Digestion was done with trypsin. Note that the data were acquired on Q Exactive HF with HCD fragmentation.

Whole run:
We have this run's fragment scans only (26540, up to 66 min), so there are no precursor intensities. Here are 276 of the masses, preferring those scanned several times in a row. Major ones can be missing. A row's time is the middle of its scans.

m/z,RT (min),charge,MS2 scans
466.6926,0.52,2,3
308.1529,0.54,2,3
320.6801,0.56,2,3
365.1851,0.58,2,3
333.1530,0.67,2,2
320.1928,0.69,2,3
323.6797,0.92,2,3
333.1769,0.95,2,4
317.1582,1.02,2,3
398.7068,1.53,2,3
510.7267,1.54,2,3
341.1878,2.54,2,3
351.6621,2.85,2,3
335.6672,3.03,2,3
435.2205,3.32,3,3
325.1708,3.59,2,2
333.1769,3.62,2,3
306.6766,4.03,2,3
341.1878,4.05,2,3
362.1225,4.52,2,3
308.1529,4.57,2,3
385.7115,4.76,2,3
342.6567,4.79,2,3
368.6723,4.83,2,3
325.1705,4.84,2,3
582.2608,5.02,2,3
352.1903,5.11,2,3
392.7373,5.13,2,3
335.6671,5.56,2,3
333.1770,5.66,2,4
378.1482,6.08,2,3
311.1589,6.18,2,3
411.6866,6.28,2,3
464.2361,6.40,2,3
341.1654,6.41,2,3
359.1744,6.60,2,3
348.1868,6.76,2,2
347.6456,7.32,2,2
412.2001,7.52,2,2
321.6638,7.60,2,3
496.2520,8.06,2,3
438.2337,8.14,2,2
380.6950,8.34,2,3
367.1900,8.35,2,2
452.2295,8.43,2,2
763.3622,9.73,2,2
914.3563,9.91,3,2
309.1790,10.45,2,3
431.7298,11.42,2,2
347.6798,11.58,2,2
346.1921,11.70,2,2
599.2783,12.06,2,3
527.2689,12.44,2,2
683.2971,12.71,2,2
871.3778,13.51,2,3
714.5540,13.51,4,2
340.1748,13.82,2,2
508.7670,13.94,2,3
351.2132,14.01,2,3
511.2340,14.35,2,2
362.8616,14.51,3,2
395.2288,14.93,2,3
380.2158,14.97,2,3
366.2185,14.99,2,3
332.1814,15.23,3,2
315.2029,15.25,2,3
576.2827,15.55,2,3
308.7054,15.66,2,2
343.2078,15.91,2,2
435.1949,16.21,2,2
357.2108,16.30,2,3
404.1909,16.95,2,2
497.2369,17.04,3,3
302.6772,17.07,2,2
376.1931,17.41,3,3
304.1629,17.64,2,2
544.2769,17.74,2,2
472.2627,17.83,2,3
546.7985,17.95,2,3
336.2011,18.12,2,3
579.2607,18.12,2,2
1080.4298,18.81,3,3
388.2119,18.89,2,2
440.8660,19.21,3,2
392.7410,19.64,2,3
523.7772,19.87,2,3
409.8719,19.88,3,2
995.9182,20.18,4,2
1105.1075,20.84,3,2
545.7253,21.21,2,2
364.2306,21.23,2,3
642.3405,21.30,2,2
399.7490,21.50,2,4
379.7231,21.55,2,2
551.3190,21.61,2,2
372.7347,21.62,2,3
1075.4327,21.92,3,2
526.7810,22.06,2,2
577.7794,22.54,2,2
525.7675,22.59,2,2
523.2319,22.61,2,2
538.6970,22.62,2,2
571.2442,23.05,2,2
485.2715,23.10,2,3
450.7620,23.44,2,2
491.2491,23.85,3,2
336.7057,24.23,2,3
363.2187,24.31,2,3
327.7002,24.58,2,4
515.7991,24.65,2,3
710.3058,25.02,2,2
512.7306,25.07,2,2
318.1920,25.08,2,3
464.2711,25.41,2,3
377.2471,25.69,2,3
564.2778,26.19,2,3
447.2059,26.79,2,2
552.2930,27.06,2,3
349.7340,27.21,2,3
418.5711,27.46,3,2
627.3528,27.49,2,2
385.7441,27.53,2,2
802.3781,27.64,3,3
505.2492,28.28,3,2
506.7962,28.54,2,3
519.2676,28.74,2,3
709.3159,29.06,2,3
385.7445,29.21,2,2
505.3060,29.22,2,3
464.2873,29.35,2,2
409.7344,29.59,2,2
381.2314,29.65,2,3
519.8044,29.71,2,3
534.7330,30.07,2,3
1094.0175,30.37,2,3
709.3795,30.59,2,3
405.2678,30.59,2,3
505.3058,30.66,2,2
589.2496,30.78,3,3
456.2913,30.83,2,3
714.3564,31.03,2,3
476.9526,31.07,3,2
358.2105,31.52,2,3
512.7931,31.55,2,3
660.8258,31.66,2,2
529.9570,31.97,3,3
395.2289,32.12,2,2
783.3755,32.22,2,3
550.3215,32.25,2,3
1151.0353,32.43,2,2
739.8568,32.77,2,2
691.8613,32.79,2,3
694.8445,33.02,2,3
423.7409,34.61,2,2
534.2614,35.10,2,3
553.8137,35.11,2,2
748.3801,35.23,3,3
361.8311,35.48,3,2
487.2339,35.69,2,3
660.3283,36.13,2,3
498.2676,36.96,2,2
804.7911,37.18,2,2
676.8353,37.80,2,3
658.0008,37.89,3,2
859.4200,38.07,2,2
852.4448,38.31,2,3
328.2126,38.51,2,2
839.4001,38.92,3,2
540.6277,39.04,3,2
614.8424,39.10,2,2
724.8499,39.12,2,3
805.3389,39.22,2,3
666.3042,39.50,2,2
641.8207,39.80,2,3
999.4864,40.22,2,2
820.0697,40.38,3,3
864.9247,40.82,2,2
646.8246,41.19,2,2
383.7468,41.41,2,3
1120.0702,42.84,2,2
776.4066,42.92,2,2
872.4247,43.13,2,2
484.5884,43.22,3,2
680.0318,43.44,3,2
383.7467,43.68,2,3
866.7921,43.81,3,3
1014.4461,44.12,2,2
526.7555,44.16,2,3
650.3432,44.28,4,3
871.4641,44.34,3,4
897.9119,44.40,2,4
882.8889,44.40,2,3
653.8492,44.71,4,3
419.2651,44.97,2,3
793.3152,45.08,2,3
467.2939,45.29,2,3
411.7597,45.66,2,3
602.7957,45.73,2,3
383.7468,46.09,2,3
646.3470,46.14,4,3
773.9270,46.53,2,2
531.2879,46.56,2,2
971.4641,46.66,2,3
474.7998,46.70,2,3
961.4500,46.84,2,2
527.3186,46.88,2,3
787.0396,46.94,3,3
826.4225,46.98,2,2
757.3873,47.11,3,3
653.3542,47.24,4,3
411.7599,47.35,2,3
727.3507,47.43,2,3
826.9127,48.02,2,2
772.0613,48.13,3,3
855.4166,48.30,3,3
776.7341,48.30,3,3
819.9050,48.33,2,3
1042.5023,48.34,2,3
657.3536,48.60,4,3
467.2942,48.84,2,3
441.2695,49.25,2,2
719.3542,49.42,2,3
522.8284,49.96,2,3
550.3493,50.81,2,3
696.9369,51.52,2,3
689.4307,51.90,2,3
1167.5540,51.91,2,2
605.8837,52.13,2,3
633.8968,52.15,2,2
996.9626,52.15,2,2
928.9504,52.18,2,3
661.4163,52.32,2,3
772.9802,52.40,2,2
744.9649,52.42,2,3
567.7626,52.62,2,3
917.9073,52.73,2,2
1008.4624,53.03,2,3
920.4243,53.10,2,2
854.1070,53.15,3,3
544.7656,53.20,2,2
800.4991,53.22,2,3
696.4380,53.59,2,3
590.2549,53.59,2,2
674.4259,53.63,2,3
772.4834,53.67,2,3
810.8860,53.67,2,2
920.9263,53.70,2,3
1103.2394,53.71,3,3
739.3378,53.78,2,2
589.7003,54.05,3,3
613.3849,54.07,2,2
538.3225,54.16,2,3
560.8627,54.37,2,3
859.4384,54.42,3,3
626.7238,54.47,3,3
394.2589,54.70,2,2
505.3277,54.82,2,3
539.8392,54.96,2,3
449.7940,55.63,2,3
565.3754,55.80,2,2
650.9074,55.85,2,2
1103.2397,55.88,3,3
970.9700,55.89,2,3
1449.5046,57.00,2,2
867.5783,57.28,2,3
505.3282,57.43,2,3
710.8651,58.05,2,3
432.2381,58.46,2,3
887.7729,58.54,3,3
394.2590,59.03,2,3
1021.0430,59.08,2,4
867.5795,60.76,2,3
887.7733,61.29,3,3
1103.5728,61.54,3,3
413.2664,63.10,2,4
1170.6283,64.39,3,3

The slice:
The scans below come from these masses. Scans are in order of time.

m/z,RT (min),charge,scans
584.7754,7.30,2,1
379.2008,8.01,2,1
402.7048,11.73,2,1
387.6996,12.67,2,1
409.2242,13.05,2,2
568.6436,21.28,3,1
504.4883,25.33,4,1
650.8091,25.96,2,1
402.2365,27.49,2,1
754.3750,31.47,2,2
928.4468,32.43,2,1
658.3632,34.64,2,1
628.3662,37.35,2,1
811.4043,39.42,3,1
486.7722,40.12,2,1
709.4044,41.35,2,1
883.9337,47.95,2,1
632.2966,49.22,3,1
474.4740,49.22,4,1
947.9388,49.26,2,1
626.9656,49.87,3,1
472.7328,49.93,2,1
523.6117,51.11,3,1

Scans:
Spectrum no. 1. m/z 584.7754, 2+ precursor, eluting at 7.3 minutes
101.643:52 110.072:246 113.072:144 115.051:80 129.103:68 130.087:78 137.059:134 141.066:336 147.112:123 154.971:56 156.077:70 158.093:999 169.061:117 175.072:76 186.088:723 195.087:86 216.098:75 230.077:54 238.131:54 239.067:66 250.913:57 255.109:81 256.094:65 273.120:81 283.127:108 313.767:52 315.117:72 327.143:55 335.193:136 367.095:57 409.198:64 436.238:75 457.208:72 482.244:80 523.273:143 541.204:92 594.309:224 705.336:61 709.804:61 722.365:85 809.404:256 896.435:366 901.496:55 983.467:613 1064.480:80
Peaks accounted for: y1 (147.112), y3 (335.193), y4 (436.238), y5 (523.273), y6 (594.309), y7 (722.365), y8 (809.404), y9 (896.435), y10 (983.467), b2 (186.088), b3 (273.120), y1-H2O (129.103), y1-NH3 (130.087), y7-NH3 (705.336), b2-NH3 (169.061), b3-H2O (255.109), b3-NH3 (256.094), a2 (158.093), int(SS) (175.072), int(SQ) (216.098)
Peptide: NASSSQASTSTK
Estimated confidence: 99%

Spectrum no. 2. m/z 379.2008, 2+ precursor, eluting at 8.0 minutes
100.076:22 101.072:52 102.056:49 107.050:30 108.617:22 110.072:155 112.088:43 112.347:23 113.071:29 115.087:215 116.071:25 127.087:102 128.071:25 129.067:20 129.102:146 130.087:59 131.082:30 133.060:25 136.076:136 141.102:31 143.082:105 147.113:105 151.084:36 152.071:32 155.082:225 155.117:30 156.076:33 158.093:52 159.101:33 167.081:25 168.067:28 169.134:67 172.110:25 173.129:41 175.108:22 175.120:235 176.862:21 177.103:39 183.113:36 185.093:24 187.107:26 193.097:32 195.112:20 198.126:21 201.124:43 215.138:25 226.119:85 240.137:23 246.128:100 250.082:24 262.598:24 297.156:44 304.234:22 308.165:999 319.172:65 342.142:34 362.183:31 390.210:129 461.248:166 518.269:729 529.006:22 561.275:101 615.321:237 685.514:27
Peaks accounted for: y1 (175.120), y3 (319.172), y4 (390.210), y5 (461.248), y6 (518.269), y7 (615.321), y7++ (308.165), b2 (143.082), b3 (240.137), b4 (297.156), y1-NH3 (158.093), a2 (115.087), int(GA-CO) (101.072), int(PG-CO) (127.087), int(GA) (129.067), int(PG) (155.082), int(APG) (226.119), R-NH3 immonium (112.088)
Peptide: AAPGAAGSR
Estimated confidence: 99%

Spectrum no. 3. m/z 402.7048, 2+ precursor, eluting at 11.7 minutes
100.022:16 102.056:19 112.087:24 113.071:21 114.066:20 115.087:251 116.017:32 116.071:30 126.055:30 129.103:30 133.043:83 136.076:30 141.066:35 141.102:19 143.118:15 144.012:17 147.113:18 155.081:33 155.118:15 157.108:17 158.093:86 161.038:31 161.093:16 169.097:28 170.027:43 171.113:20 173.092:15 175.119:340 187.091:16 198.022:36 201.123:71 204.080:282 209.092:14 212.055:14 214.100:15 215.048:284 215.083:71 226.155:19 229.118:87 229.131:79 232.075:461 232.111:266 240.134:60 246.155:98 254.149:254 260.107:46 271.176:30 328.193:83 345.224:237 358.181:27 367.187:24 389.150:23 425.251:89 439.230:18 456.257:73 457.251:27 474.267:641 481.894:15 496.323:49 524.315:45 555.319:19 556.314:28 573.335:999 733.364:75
Peaks accounted for: y1 (175.119), y2 (246.155), y3 (345.224), y4 (474.267), y5 (573.335), y6 (733.364), y6++ (367.187), b2 (232.075), y1-H2O (157.108), y1-NH3 (158.093), y2-NH3 (229.131), y4-H2O (456.257), y5-H2O (555.319), y5-NH3 (556.314), y6-H2O++ (358.181), a2 (204.080), int(VA-CO) (143.118), int(VA) (171.113), int(VE-CO) (201.123), int(VE) (229.118), int(C[Carbamidomethyl]V-CO) (232.111), int(C[Carbamidomethyl]V) (260.107), int(C[Carbamidomethyl]VE) (389.150), E immonium (102.056), R-NH3 immonium (112.087), C(cam) immonium (133.043)
Peptide: AC[Carbamidomethyl]VEVAR
Estimated confidence: 99%

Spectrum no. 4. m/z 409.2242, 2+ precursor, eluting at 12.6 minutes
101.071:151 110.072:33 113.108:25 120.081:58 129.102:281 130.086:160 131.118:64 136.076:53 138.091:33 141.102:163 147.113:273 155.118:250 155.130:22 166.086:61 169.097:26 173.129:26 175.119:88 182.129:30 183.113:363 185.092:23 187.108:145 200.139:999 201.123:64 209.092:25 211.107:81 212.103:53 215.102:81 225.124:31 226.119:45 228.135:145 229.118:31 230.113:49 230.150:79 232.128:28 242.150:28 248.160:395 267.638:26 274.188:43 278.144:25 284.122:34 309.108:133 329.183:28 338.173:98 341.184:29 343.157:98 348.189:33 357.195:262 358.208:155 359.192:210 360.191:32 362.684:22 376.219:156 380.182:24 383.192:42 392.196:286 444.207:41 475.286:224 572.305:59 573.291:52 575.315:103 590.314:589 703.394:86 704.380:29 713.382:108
Peaks accounted for: y1 (147.113), y2 (248.160), y3 (376.219), y4 (475.286), y5 (590.314), y6 (703.394), b2 (228.135), b3 (343.157), y1-H2O (129.102), y1-NH3 (130.086), y2-H2O (230.150), y3-H2O (358.208), y3-NH3 (359.192), y5-H2O (572.305), y5-NH3 (573.291), b2-NH3 (211.107), a2 (200.139), int(DV-CO) (187.108), int(LD-CO) (201.123), int(QT-H2O) (212.103), int(DV) (215.102), int(LD) (229.118), int(QT) (230.113), int(VQT) (329.183), int(DVQT) (444.207), Q immonium (101.071)
Peptide: NLDVQTK
Estimated confidence: 99%

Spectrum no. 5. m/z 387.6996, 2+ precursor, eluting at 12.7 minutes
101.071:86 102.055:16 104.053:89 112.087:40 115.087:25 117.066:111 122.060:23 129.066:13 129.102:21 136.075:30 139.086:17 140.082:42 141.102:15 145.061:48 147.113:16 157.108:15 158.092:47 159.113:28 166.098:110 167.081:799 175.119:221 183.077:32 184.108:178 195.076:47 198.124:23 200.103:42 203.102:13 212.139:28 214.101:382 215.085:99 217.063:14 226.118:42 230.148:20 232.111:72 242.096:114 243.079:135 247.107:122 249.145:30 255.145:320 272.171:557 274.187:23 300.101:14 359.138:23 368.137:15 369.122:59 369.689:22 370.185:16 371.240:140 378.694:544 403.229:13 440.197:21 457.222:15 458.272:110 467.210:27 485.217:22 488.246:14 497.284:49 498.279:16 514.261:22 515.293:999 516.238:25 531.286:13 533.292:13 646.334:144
Peaks accounted for: y1 (175.119), y2 (272.171), y3 (371.240), y4 (458.272), y5 (515.293), y6 (646.334), y1-H2O (157.108), y1-NH3 (158.092), y2-NH3 (255.145), y5-H2O (497.284), y5-H2O++ (249.145), b2-H2O (242.096), b2-NH3 (243.079), b3-NH3 (300.101), b5-H2O (485.217), a1 (101.071), a2 (232.111), precursor-H2O++ (378.694), int(GS-CO) (117.066), int(GS) (145.061), M immonium (104.053), R-NH3 immonium (112.087)
Peptide: QMGSVPR
Estimated confidence: 99%

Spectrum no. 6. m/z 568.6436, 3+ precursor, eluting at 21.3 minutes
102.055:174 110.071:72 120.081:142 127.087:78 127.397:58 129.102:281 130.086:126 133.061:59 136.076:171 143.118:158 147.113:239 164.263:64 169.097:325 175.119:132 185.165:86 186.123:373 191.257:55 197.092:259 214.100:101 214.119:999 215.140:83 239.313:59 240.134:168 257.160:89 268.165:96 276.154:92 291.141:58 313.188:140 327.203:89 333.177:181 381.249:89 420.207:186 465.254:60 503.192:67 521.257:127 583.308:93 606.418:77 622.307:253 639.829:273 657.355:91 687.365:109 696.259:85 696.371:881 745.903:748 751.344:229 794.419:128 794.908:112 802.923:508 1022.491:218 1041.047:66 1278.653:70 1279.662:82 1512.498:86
Peaks accounted for: y1 (147.113), y2 (276.154), y3 (333.177), y4 (420.207), y5 (521.257), y6 (622.307), y7 (751.344), y10 (1022.491), y12 (1278.653), y12++ (639.829), y13++ (696.371), y14++ (745.903), y15++ (802.923), b2 (214.119), b3 (313.188), y1-H2O (129.102), y1-NH3 (130.086), y13-H2O++ (687.365), y15-NH3++ (794.419), b2-NH3 (197.092), a2 (186.123), int(TI) (215.140), int(NK[Methyl]) (257.160), int(NVI) (327.203), E immonium (102.055), y12 13C (1279.662)
Peptide: VNVINK[Methyl]GTIETTSGEK
Estimated confidence: 85%
Lower-ranked matches: something else (confidence 15%)

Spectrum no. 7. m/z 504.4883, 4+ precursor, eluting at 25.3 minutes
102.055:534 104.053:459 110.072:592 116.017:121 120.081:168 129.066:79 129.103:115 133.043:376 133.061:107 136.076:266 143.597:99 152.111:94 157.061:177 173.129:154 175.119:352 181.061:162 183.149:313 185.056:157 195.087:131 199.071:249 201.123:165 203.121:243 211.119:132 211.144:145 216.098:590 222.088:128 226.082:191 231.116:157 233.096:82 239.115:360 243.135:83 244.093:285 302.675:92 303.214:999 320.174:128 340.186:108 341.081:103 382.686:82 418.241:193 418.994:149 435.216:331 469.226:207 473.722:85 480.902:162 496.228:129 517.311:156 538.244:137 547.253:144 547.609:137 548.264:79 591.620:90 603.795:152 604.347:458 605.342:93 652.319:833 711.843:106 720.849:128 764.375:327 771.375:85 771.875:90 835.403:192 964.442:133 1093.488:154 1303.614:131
Peaks accounted for: y1 (175.119), y2 (303.214), y2++ (152.111), y3 (418.241), y4 (517.311), y5 (604.347), y5++ (302.675), y6 (764.375), y6++ (382.686), y7 (835.403), y8 (964.442), y9 (1093.488), y9++ (547.253), y10++ (603.795), y11 (1303.614), y11++ (652.319), y11+++ (435.216), y12++ (720.849), y12+++ (480.902), y13++ (771.375), y14+++ (547.609), b2 (244.093), y2-NH3++ (143.597), y8-H2O++ (473.722), y9-H2O++ (538.244), y12-H2O++ (711.843), b2-H2O (226.082), a2 (216.098), int(VT-CO) (173.129), int(PL-CO) (183.149), int(VT) (201.123), int(MV-CO) (203.121), int(TH-CO) (211.119), int(PL) (211.144), int(MV) (231.116), int(TH) (239.115), int(LE) (243.135), int(PLE) (340.186), int(MVTH) (469.226), E immonium (102.055), M immonium (104.053), H immonium (110.072), C(cam) immonium (133.043), y13++ 13C (771.875)
Peptide: NEMVTHPLEEAC[Carbamidomethyl]SVDKR
Estimated confidence: 99%

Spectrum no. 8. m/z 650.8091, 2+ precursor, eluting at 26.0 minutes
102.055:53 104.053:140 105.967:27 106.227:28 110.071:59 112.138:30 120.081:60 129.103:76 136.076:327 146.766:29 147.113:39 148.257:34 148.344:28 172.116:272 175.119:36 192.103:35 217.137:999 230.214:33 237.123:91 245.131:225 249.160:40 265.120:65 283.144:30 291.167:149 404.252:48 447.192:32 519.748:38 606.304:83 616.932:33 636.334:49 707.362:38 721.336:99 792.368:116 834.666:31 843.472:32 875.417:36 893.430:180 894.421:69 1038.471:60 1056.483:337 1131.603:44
Peaks accounted for: y1 (147.113), y3 (291.167), y4 (404.252), y6 (606.304), y7 (721.336), y8 (792.368), y9 (893.430), y10 (1056.483), b2 (245.131), y1-H2O (129.103), y9-H2O (875.417), y10-H2O (1038.471), y10-H2O++ (519.748), a2 (217.137), int(YT-CO) (237.123), int(YT) (265.120), M immonium (104.053), Y immonium (136.076)
Peptide: MIYTADSDISGK
Estimated confidence: 99%

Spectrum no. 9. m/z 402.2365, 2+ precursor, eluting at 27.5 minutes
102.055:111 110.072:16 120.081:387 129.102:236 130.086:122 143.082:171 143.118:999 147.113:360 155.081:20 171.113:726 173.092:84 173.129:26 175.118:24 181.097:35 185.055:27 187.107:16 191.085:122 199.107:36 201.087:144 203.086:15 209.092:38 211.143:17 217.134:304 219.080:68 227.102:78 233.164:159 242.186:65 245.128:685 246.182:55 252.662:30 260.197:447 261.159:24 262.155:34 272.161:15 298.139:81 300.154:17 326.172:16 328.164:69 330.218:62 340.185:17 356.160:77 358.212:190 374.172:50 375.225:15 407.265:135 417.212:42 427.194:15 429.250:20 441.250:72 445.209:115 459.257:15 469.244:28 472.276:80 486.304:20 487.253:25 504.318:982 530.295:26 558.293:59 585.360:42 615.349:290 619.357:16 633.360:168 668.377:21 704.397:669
Peaks accounted for: y1 (147.113), y2 (260.197), y3 (407.265), y4 (504.318), y4++ (252.662), y5 (633.360), y6 (704.397), b2 (171.113), b3 (300.154), y1-H2O (129.102), y1-NH3 (130.086), y2-H2O (242.186), y4-H2O (486.304), y5-H2O (615.349), a2 (143.118), a3 (272.161), int(AE-CO) (173.092), int(EP-CO) (199.107), int(AE) (201.087), int(EP-H2O) (209.092), int(PF-CO) (217.134), int(EP) (227.102), int(FI-CO) (233.164), int(PF) (245.128), int(FI) (261.159), int(AEP) (298.139), int(EPF-H2O) (356.160), int(PFI) (358.212), int(EPF) (374.172), int(AEPF) (445.209), int(EPFI) (487.253), E immonium (102.055), F immonium (120.081)
Peptide: VAEPFIK
Estimated confidence: 99%

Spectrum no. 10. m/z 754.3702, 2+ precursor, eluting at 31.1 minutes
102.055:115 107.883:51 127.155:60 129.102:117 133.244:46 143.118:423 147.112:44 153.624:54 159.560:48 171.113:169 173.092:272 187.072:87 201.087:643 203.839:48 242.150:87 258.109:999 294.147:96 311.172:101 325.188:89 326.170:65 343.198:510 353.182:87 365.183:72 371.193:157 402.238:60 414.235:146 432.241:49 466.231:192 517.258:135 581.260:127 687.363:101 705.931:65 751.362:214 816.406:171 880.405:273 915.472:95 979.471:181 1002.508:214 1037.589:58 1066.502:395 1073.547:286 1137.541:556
Peaks accounted for: y1 (147.112), y2 (294.147), y3 (365.183), y4 (466.231), y5 (581.260), y7 (751.362), y8 (880.405), y9 (979.471), y10 (1066.502), y11 (1137.541), b2 (201.087), b3 (258.109), b4 (371.193), y1-H2O (129.102), y5-CH4SO (517.258), y7-CH4SO (687.363), y8-CH4SO (816.406), y9-CH4SO (915.472), y10-CH4SO (1002.508), y11-CH4SO (1073.547), b4-H2O (353.182), a2 (173.092), a4 (343.198), int(GI-CO) (143.118), int(GI) (171.113), int(EG) (187.072), int(GIA) (242.150), E immonium (102.055)
Peptide: AEGIASVEGIDTAM[Oxidation]K
Estimated confidence: 99%

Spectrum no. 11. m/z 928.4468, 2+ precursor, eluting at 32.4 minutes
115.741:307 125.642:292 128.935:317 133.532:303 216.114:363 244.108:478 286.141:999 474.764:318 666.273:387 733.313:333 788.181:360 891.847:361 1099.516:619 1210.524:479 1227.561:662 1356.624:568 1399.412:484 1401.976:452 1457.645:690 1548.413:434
Peaks accounted for: y9 (1099.516), y10 (1227.561), y11 (1356.624), y12 (1457.645), b3 (286.141)
Peptide: VADLTEQYNEQYGAVR
Estimated confidence: 90%

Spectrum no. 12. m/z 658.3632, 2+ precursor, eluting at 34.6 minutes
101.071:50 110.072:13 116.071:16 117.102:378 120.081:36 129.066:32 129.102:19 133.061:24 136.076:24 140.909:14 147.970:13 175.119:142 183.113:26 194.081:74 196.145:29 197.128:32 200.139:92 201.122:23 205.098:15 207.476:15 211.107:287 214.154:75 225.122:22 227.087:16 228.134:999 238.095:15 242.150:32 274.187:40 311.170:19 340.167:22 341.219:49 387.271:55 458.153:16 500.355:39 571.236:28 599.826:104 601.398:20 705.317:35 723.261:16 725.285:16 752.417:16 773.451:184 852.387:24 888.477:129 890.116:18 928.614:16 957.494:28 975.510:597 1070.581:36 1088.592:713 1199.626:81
Peaks accounted for: y1 (175.119), y2 (274.187), y3 (387.271), y4 (500.355), y5 (601.398), y7 (773.451), y8 (888.477), y9 (975.510), y10 (1088.592), b2 (228.134), b3 (341.219), y9-H2O (957.494), y10-H2O (1070.581), y11-NH3 (1199.626), y11-H2O++ (599.826), b2-NH3 (211.107), a2 (200.139), int(IS-H2O) (183.113), int(IS) (201.122), int(QI-CO) (214.154), int(QI) (242.150), Q immonium (101.071)
Peptide: VQISDDGTIIVR
Estimated confidence: 99%

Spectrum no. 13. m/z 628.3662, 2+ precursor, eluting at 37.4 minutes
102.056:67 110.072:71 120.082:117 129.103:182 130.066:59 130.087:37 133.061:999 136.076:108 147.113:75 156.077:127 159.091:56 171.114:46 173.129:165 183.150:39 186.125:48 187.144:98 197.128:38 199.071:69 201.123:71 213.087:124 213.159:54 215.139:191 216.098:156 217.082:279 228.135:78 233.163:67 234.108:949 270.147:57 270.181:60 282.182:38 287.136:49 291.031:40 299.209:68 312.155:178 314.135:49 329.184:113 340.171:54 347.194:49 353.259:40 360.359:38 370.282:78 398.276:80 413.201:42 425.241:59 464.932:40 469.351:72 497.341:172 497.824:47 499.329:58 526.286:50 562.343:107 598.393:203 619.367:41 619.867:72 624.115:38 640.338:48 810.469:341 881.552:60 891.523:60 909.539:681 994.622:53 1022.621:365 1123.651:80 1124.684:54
Peaks accounted for: y1 (133.061), y2 (234.108), y3 (347.194), b2 (186.125), b3 (299.209), b4 (398.276), b5 (497.341), b6 (598.393), b8 (810.469), b9 (909.539), b10 (1022.621), b11 (1123.651), b11++ (562.343), y2-H2O (216.098), y2-NH3 (217.082), y3-H2O (329.184), y6-H2O (640.338), b3-NH3 (282.182), b9-H2O (891.523), a4 (370.282), a5 (469.351), a9 (881.552), precursor-H2O++ (619.367), int(GI) (171.114), int(VT-CO) (173.129), int(LT-CO) (187.144), int(LT-H2O) (197.128), int(VT) (201.123), int(PD) (213.087), int(IV) (213.159), int(LT) (215.139), int(GIV) (270.181), int(PDV) (312.155), int(TPD) (314.135), int(VTPD) (413.201), int(PDVL) (425.241), int(PDVLT) (526.286)
Peptide: KGIVVTPDVLTN
Estimated confidence: 99%

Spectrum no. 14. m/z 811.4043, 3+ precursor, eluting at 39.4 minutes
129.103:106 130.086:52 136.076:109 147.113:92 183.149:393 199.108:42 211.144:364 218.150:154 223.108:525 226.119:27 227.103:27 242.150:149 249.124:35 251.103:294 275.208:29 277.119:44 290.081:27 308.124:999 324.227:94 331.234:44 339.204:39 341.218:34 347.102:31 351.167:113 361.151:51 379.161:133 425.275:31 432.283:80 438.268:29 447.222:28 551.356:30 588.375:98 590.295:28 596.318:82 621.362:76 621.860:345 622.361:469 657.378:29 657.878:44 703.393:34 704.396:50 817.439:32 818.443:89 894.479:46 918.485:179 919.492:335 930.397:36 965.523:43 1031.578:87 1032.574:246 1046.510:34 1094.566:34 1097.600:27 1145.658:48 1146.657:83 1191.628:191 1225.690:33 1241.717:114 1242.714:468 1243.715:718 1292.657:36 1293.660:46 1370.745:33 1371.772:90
Peaks accounted for: y1 (147.113), y2 (275.208), y3 (438.268), y4 (551.356), y7 (894.479), y8 (965.523), y9 (1094.566), y10 (1191.628), y10++ (596.318), y11 (1292.657), y12++ (703.393), y19++ (1046.510), b3 (242.150), b4 (341.218), b10 (930.397), y1-H2O (129.103), y1-NH3 (130.086), Y immonium (136.076), y11 13C (1293.660)
Peptide: AGIVC[Carbamidomethyl]EGAN[Deamidated]GPITPEADEVLYKK
Estimated confidence: 80%
Lower-ranked matches: something else (confidence 20%)

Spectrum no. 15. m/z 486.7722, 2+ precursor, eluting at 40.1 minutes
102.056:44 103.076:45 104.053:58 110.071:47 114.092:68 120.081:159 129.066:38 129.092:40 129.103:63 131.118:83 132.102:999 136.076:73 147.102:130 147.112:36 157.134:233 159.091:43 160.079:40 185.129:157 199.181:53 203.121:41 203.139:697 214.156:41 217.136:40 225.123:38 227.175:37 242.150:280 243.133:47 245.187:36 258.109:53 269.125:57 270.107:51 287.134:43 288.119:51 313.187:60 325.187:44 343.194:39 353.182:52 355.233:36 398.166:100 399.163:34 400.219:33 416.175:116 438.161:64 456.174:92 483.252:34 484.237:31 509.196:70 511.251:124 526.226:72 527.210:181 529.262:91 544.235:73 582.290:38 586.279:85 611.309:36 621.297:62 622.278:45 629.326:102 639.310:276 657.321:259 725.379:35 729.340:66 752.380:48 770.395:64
Peaks accounted for: y1 (132.102), y2 (203.139), b2 (242.150), b4 (400.219), b5 (529.262), b6 (586.279), b7 (657.321), y1-H2O (114.092), y2-H2O (185.129), b2-NH3 (225.123), b5-H2O (511.251), b7-H2O (639.310), a2 (214.156), a7 (629.326), int(GA) (129.066), int(EGA) (258.109), int(QGT-H2O) (269.125), int(GTE-H2O) (270.107), int(QGT) (287.134), int(GTE) (288.119), int(GALA) (313.187), int(QGTE) (416.175), E immonium (102.056)
Peptide: IQGTEGALAL
Estimated confidence: 99%

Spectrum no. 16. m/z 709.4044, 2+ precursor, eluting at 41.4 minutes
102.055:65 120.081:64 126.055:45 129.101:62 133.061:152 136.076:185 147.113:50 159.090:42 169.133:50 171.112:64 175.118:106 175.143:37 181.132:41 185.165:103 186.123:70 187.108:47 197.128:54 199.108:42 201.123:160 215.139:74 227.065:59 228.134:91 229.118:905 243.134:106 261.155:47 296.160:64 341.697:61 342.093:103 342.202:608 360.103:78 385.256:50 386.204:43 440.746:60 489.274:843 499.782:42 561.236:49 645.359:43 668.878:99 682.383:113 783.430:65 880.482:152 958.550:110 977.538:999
Peaks accounted for: y1 (175.118), y3 (385.256), y6 (682.383), y6++ (341.697), y7 (783.430), y8 (880.482), y8++ (440.746), y9 (977.538), y9++ (489.274), b2 (229.118), b3 (342.202), a2 (201.123), int(VP-CO) (169.133), int(PT-CO) (171.112), int(VP) (197.128), int(PT) (199.108), int(EL-CO) (215.139), int(EL) (243.134), int(PPT) (296.160), E immonium (102.055)
Peptide: VELVPPTPAEIPR
Estimated confidence: 95%

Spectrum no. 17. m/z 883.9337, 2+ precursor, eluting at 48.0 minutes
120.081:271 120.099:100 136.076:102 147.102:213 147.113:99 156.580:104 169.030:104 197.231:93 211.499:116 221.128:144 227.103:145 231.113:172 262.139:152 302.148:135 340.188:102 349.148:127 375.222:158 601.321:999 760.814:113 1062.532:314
Peaks accounted for: y1 (147.113), y2 (262.139), y3 (375.222), y5 (601.321), y9 (1062.532), b2-H2O (231.113), b3-H2O (302.148), a2 (221.128), int(PE) (227.103), int(IPE) (340.188), int(ANY) (349.148), F immonium (120.081), Y immonium (136.076)
Peptide: FTADGNVANYIPELDK
Estimated confidence: 90%

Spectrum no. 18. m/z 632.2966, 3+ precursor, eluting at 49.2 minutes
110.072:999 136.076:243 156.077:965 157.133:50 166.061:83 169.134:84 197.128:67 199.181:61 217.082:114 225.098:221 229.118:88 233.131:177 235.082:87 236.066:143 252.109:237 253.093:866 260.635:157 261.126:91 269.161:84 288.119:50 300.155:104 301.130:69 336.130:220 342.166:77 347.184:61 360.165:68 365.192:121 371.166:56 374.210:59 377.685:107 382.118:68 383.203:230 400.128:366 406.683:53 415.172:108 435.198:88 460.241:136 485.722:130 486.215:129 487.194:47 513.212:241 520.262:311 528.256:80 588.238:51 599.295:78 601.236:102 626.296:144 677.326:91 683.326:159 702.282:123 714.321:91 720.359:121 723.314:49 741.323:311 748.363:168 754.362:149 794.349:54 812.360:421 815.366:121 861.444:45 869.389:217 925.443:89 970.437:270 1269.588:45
Peaks accounted for: y1 (156.077), y2 (269.161), y3 (383.203), y4 (520.262), y4++ (260.635), y5 (683.326), y5++ (342.166), y6 (754.362), y6++ (377.685), y7 (869.389), y7++ (435.198), y8 (970.437), y8++ (485.722), y11 (1269.588), b2 (253.093), b3 (400.128), b4 (513.212), b5 (626.296), b6 (741.323), b6++ (371.166), b7 (812.360), b7++ (406.683), b8 (925.443), y3-H2O (365.192), b2-H2O (235.082), b3-CH4SO (336.130), b3-H2O (382.118), b6-CH4SO (677.326), b6-H2O (723.314), b7-CH4SO (748.363), b7-H2O (794.349), b8-CH4SO (861.444), a2 (225.098), int(TD) (217.082), int(LD) (229.118), int(M[Oxidation]I-CO) (233.131), int(HN) (252.109), int(M[Oxidation]I) (261.126), int(TDA) (288.119), int(LDA) (300.155), int(YH) (301.130), int(M[Oxidation]IL) (374.210), int(YHN) (415.172), int(DAYH) (487.194), int(YHNI) (528.256), H immonium (110.072), Y immonium (136.076)
Peptide: DHM[Oxidation]ILDALTDAYHNIH
Estimated confidence: 99%

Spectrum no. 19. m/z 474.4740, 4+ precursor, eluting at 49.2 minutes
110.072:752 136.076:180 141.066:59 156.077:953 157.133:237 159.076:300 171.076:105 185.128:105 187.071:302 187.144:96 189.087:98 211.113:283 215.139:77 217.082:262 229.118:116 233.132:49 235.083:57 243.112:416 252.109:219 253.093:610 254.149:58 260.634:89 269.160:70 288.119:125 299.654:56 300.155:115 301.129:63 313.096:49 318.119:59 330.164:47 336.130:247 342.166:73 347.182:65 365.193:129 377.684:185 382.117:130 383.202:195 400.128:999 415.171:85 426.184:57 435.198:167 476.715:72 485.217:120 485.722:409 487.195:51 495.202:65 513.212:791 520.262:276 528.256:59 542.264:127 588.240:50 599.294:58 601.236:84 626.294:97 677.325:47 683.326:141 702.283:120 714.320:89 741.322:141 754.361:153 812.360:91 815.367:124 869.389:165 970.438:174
The same neutral mass as scan 18, in a different charge state and at about the same time. Shared peaks include scan 18's y5, y5++, y6, y6++, y7, y7++, y8 and y8++.
Peaks accounted for: y1 (156.077), y2 (269.160), y3 (383.202), y4 (520.262), y4++ (260.634), y5 (683.326), y5++ (342.166), y6 (754.361), y6++ (377.684), y7 (869.389), y7++ (435.198), y8 (970.438), y8++ (485.722), y9++ (542.264), b2 (253.093), b3 (400.128), b4 (513.212), b5 (626.294), b6 (741.322), b7 (812.360), y3-H2O (365.193), y8-H2O++ (476.715), b2-H2O (235.083), b3-CH4SO (336.130), b3-H2O (382.117), b4-H2O (495.202), b6-CH4SO (677.325), a4 (485.217), int(AL-CO) (157.133), int(DA-CO) (159.076), int(AL) (185.128), int(DA) (187.071), int(LT-CO) (187.144), int(TD-CO) (189.087), int(LT) (215.139), int(TD) (217.082), int(LD) (229.118), int(HN) (252.109), int(TDA) (288.119), int(LDA) (300.155), int(YH) (301.129), int(LTD) (330.164), int(YHN) (415.171), int(DAYH) (487.195), int(YHNI) (528.256), H immonium (110.072), Y immonium (136.076)
Peptide: DHM[Oxidation]ILDALTDAYHNIH
Estimated confidence: 99%

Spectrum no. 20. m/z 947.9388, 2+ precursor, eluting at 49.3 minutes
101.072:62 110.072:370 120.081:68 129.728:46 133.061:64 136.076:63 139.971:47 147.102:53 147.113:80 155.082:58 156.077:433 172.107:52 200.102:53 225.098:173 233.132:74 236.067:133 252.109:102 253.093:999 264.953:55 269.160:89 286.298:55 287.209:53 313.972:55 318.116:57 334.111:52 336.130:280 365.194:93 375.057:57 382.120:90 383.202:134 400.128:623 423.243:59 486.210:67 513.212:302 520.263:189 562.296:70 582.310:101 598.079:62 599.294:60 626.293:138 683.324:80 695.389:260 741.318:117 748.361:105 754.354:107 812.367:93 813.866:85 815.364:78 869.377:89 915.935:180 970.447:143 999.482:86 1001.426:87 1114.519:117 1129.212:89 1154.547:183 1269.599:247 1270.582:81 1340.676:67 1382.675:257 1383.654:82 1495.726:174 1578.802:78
Same neutral mass as scan 19, in a different charge state and at about the same time. The peaks in common include that scan's y1, y2, y3, y4, y5, y6, y7 and y8.
Peaks accounted for: y1 (156.077), y2 (269.160), y3 (383.202), y4 (520.263), y5 (683.324), y6 (754.354), y7 (869.377), y8 (970.447), y10 (1154.547), y11 (1269.599), y12 (1382.675), y13 (1495.726), b2 (253.093), b3 (400.128), b4 (513.212), b5 (626.293), b6 (741.318), b7 (812.367), b14++ (813.866), y3-H2O (365.194), b3-CH4SO (336.130), b3-H2O (382.120), b5-CH4SO (562.296), b7-CH4SO (748.361), a2 (225.098), precursor-CH4SO++ (915.935), int(HN) (252.109), int(AYHN) (486.210), H immonium (110.072), Y immonium (136.076)
Peptide: DHM[Oxidation]ILDALTDAYHNIH
Estimated confidence: 99%

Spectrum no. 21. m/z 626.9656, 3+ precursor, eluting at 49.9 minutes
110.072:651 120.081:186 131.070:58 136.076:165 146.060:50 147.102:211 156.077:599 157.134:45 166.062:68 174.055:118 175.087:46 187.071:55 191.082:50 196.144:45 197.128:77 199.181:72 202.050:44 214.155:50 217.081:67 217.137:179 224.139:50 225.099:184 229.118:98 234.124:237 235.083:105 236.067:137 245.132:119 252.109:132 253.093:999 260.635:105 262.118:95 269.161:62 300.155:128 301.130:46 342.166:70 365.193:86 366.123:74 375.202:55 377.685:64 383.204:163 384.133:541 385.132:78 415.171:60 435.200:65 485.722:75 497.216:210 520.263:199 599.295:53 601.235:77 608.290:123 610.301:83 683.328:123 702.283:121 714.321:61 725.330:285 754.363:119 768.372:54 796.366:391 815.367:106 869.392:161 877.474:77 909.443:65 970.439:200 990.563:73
Relative to scan 20, the neutral mass is about 15.99 Da lighter. Recurring here: that scan's y1, y2, y3, y4, y5, y6, y7 and y8. Moved by the same mass: scan 20's b3 to 384.133, b4 to 497.216, b5 to 610.301, b6 to 725.330, b7 to 796.366.
Peaks accounted for: y1 (156.077), y2 (269.161), y3 (383.204), y4 (520.263), y4++ (260.635), y5 (683.328), y5++ (342.166), y6 (754.363), y6++ (377.685), y7 (869.392), y7++ (435.200), y8 (970.439), y8++ (485.722), b2 (253.093), b3 (384.133), b4 (497.216), b5 (610.301), b6 (725.330), b7 (796.366), b8 (909.443), y3-H2O (365.193), b2-H2O (235.083), b3-H2O (366.123), a2 (225.099), a7 (768.372), int(DA) (187.071), int(TD) (217.081), int(MI-CO) (217.137), int(LD) (229.118), int(MI) (245.132), int(HN) (252.109), int(LDA) (300.155), int(YH) (301.130), int(YHN) (415.171), H immonium (110.072), Y immonium (136.076)
Peptide: DHMILDALTDAYHNIH
Estimated confidence: 99%

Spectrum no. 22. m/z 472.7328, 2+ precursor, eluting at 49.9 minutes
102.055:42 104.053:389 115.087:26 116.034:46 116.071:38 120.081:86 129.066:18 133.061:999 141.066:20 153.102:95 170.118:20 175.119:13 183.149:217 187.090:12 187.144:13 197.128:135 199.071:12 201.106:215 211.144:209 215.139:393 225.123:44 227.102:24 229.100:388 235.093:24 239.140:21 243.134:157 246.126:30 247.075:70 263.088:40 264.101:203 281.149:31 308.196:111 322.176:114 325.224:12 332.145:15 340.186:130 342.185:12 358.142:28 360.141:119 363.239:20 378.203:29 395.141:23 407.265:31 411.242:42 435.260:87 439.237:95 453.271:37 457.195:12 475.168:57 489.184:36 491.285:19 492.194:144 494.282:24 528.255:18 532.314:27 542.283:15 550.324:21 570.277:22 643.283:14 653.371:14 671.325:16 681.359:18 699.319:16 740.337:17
Peaks accounted for: y1 (133.061), y2 (264.101), y3 (395.141), y4 (492.194), b2 (243.134), b3 (340.186), b4 (453.271), b5 (550.324), b6 (681.359), y1-NH3 (116.034), y2-NH3 (247.075), y4-NH3 (475.168), b2-H2O (225.123), b3-H2O (322.176), b4-H2O (435.260), b5-H2O (532.314), a1 (102.055), a2 (215.139), a6 (653.371), int(LP-CO) (183.149), int(PM-CO) (201.106), int(LP) (211.144), int(PM) (229.100), int(MM-CO) (235.093), int(MM) (263.088), int(PLP) (308.196), int(LPM) (342.185), int(PMM) (360.141), int(PLPM) (439.237), int(PLPMM) (570.277), M immonium (104.053)
Peptide: ELPLPMMN
Estimated confidence: 99%

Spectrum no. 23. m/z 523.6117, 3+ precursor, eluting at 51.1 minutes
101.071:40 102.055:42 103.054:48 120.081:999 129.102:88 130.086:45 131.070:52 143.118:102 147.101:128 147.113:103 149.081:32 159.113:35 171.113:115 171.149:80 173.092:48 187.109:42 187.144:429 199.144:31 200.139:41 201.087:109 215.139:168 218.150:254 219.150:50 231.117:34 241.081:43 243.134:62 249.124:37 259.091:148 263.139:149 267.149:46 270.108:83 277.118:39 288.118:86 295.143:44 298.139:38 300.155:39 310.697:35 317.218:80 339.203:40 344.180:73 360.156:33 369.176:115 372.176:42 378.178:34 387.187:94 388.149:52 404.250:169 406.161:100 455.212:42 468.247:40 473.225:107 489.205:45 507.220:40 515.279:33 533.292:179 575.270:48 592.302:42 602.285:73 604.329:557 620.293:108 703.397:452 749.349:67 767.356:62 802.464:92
Peaks accounted for: y1 (147.113), y2 (218.150), y3 (317.218), y3++ (159.113), y4 (404.250), y5 (533.292), y5++ (267.149), y6 (604.329), y7 (703.397), y8 (802.464), b2 (215.139), b3 (344.180), b4 (473.225), b5 (620.293), b6 (767.356), y1-H2O (129.102), y1-NH3 (130.086), y2-H2O (200.139), y5-H2O (515.279), b4-H2O (455.212), b5-H2O (602.285), b6-H2O (749.349), a2 (187.144), int(VA-CO) (143.118), int(VA) (171.113), int(VV-CO) (171.149), int(AE-CO) (173.092), int(SV) (187.109), int(VV) (199.144), int(AE) (201.087), int(EE-H2O) (241.081), int(LE) (243.134), int(EF-CO) (249.124), int(EE) (259.091), int(AES-H2O) (270.108), int(EF) (277.118), int(AES) (288.118), int(FF) (295.143), int(VAE) (300.155), int(LEE) (372.176), int(VAES) (387.187), int(EEF-H2O) (388.149), int(EEF) (406.161), E immonium (102.055), F immonium (120.081)
Peptide: TLEEFFVVAESVAK
Estimated confidence: 99%

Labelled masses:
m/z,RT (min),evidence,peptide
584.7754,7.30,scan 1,NASSSQASTSTK
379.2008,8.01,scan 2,AAPGAAGSR
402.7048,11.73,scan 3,AC[Carbamidomethyl]VEVAR
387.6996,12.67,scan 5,QMGSVPR
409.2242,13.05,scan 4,NLDVQTK
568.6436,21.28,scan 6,VNVINK[Methyl]GTIETTSGEK
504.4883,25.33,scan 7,NEMVTHPLEEAC[Carbamidomethyl]SVDKR
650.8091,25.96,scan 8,MIYTADSDISGK
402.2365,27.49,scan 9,VAEPFIK
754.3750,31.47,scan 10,AEGIASVEGIDTAM[Oxidation]K
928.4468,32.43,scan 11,VADLTEQYNEQYGAVR
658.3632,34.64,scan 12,VQISDDGTIIVR
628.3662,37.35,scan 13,KGIVVTPDVLTN
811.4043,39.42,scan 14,AGIVC[Carbamidomethyl]EGAN[Deamidated]GPITPEADEVLYKK (uncertain)
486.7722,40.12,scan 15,IQGTEGALAL
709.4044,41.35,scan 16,VELVPPTPAEIPR
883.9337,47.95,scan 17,FTADGNVANYIPELDK
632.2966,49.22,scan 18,DHM[Oxidation]ILDALTDAYHNIH
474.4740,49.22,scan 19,DHM[Oxidation]ILDALTDAYHNIH
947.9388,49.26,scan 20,DHM[Oxidation]ILDALTDAYHNIH
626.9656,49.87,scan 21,DHMILDALTDAYHNIH
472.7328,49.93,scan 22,ELPLPMMN
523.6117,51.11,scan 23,TLEEFFVVAESVAK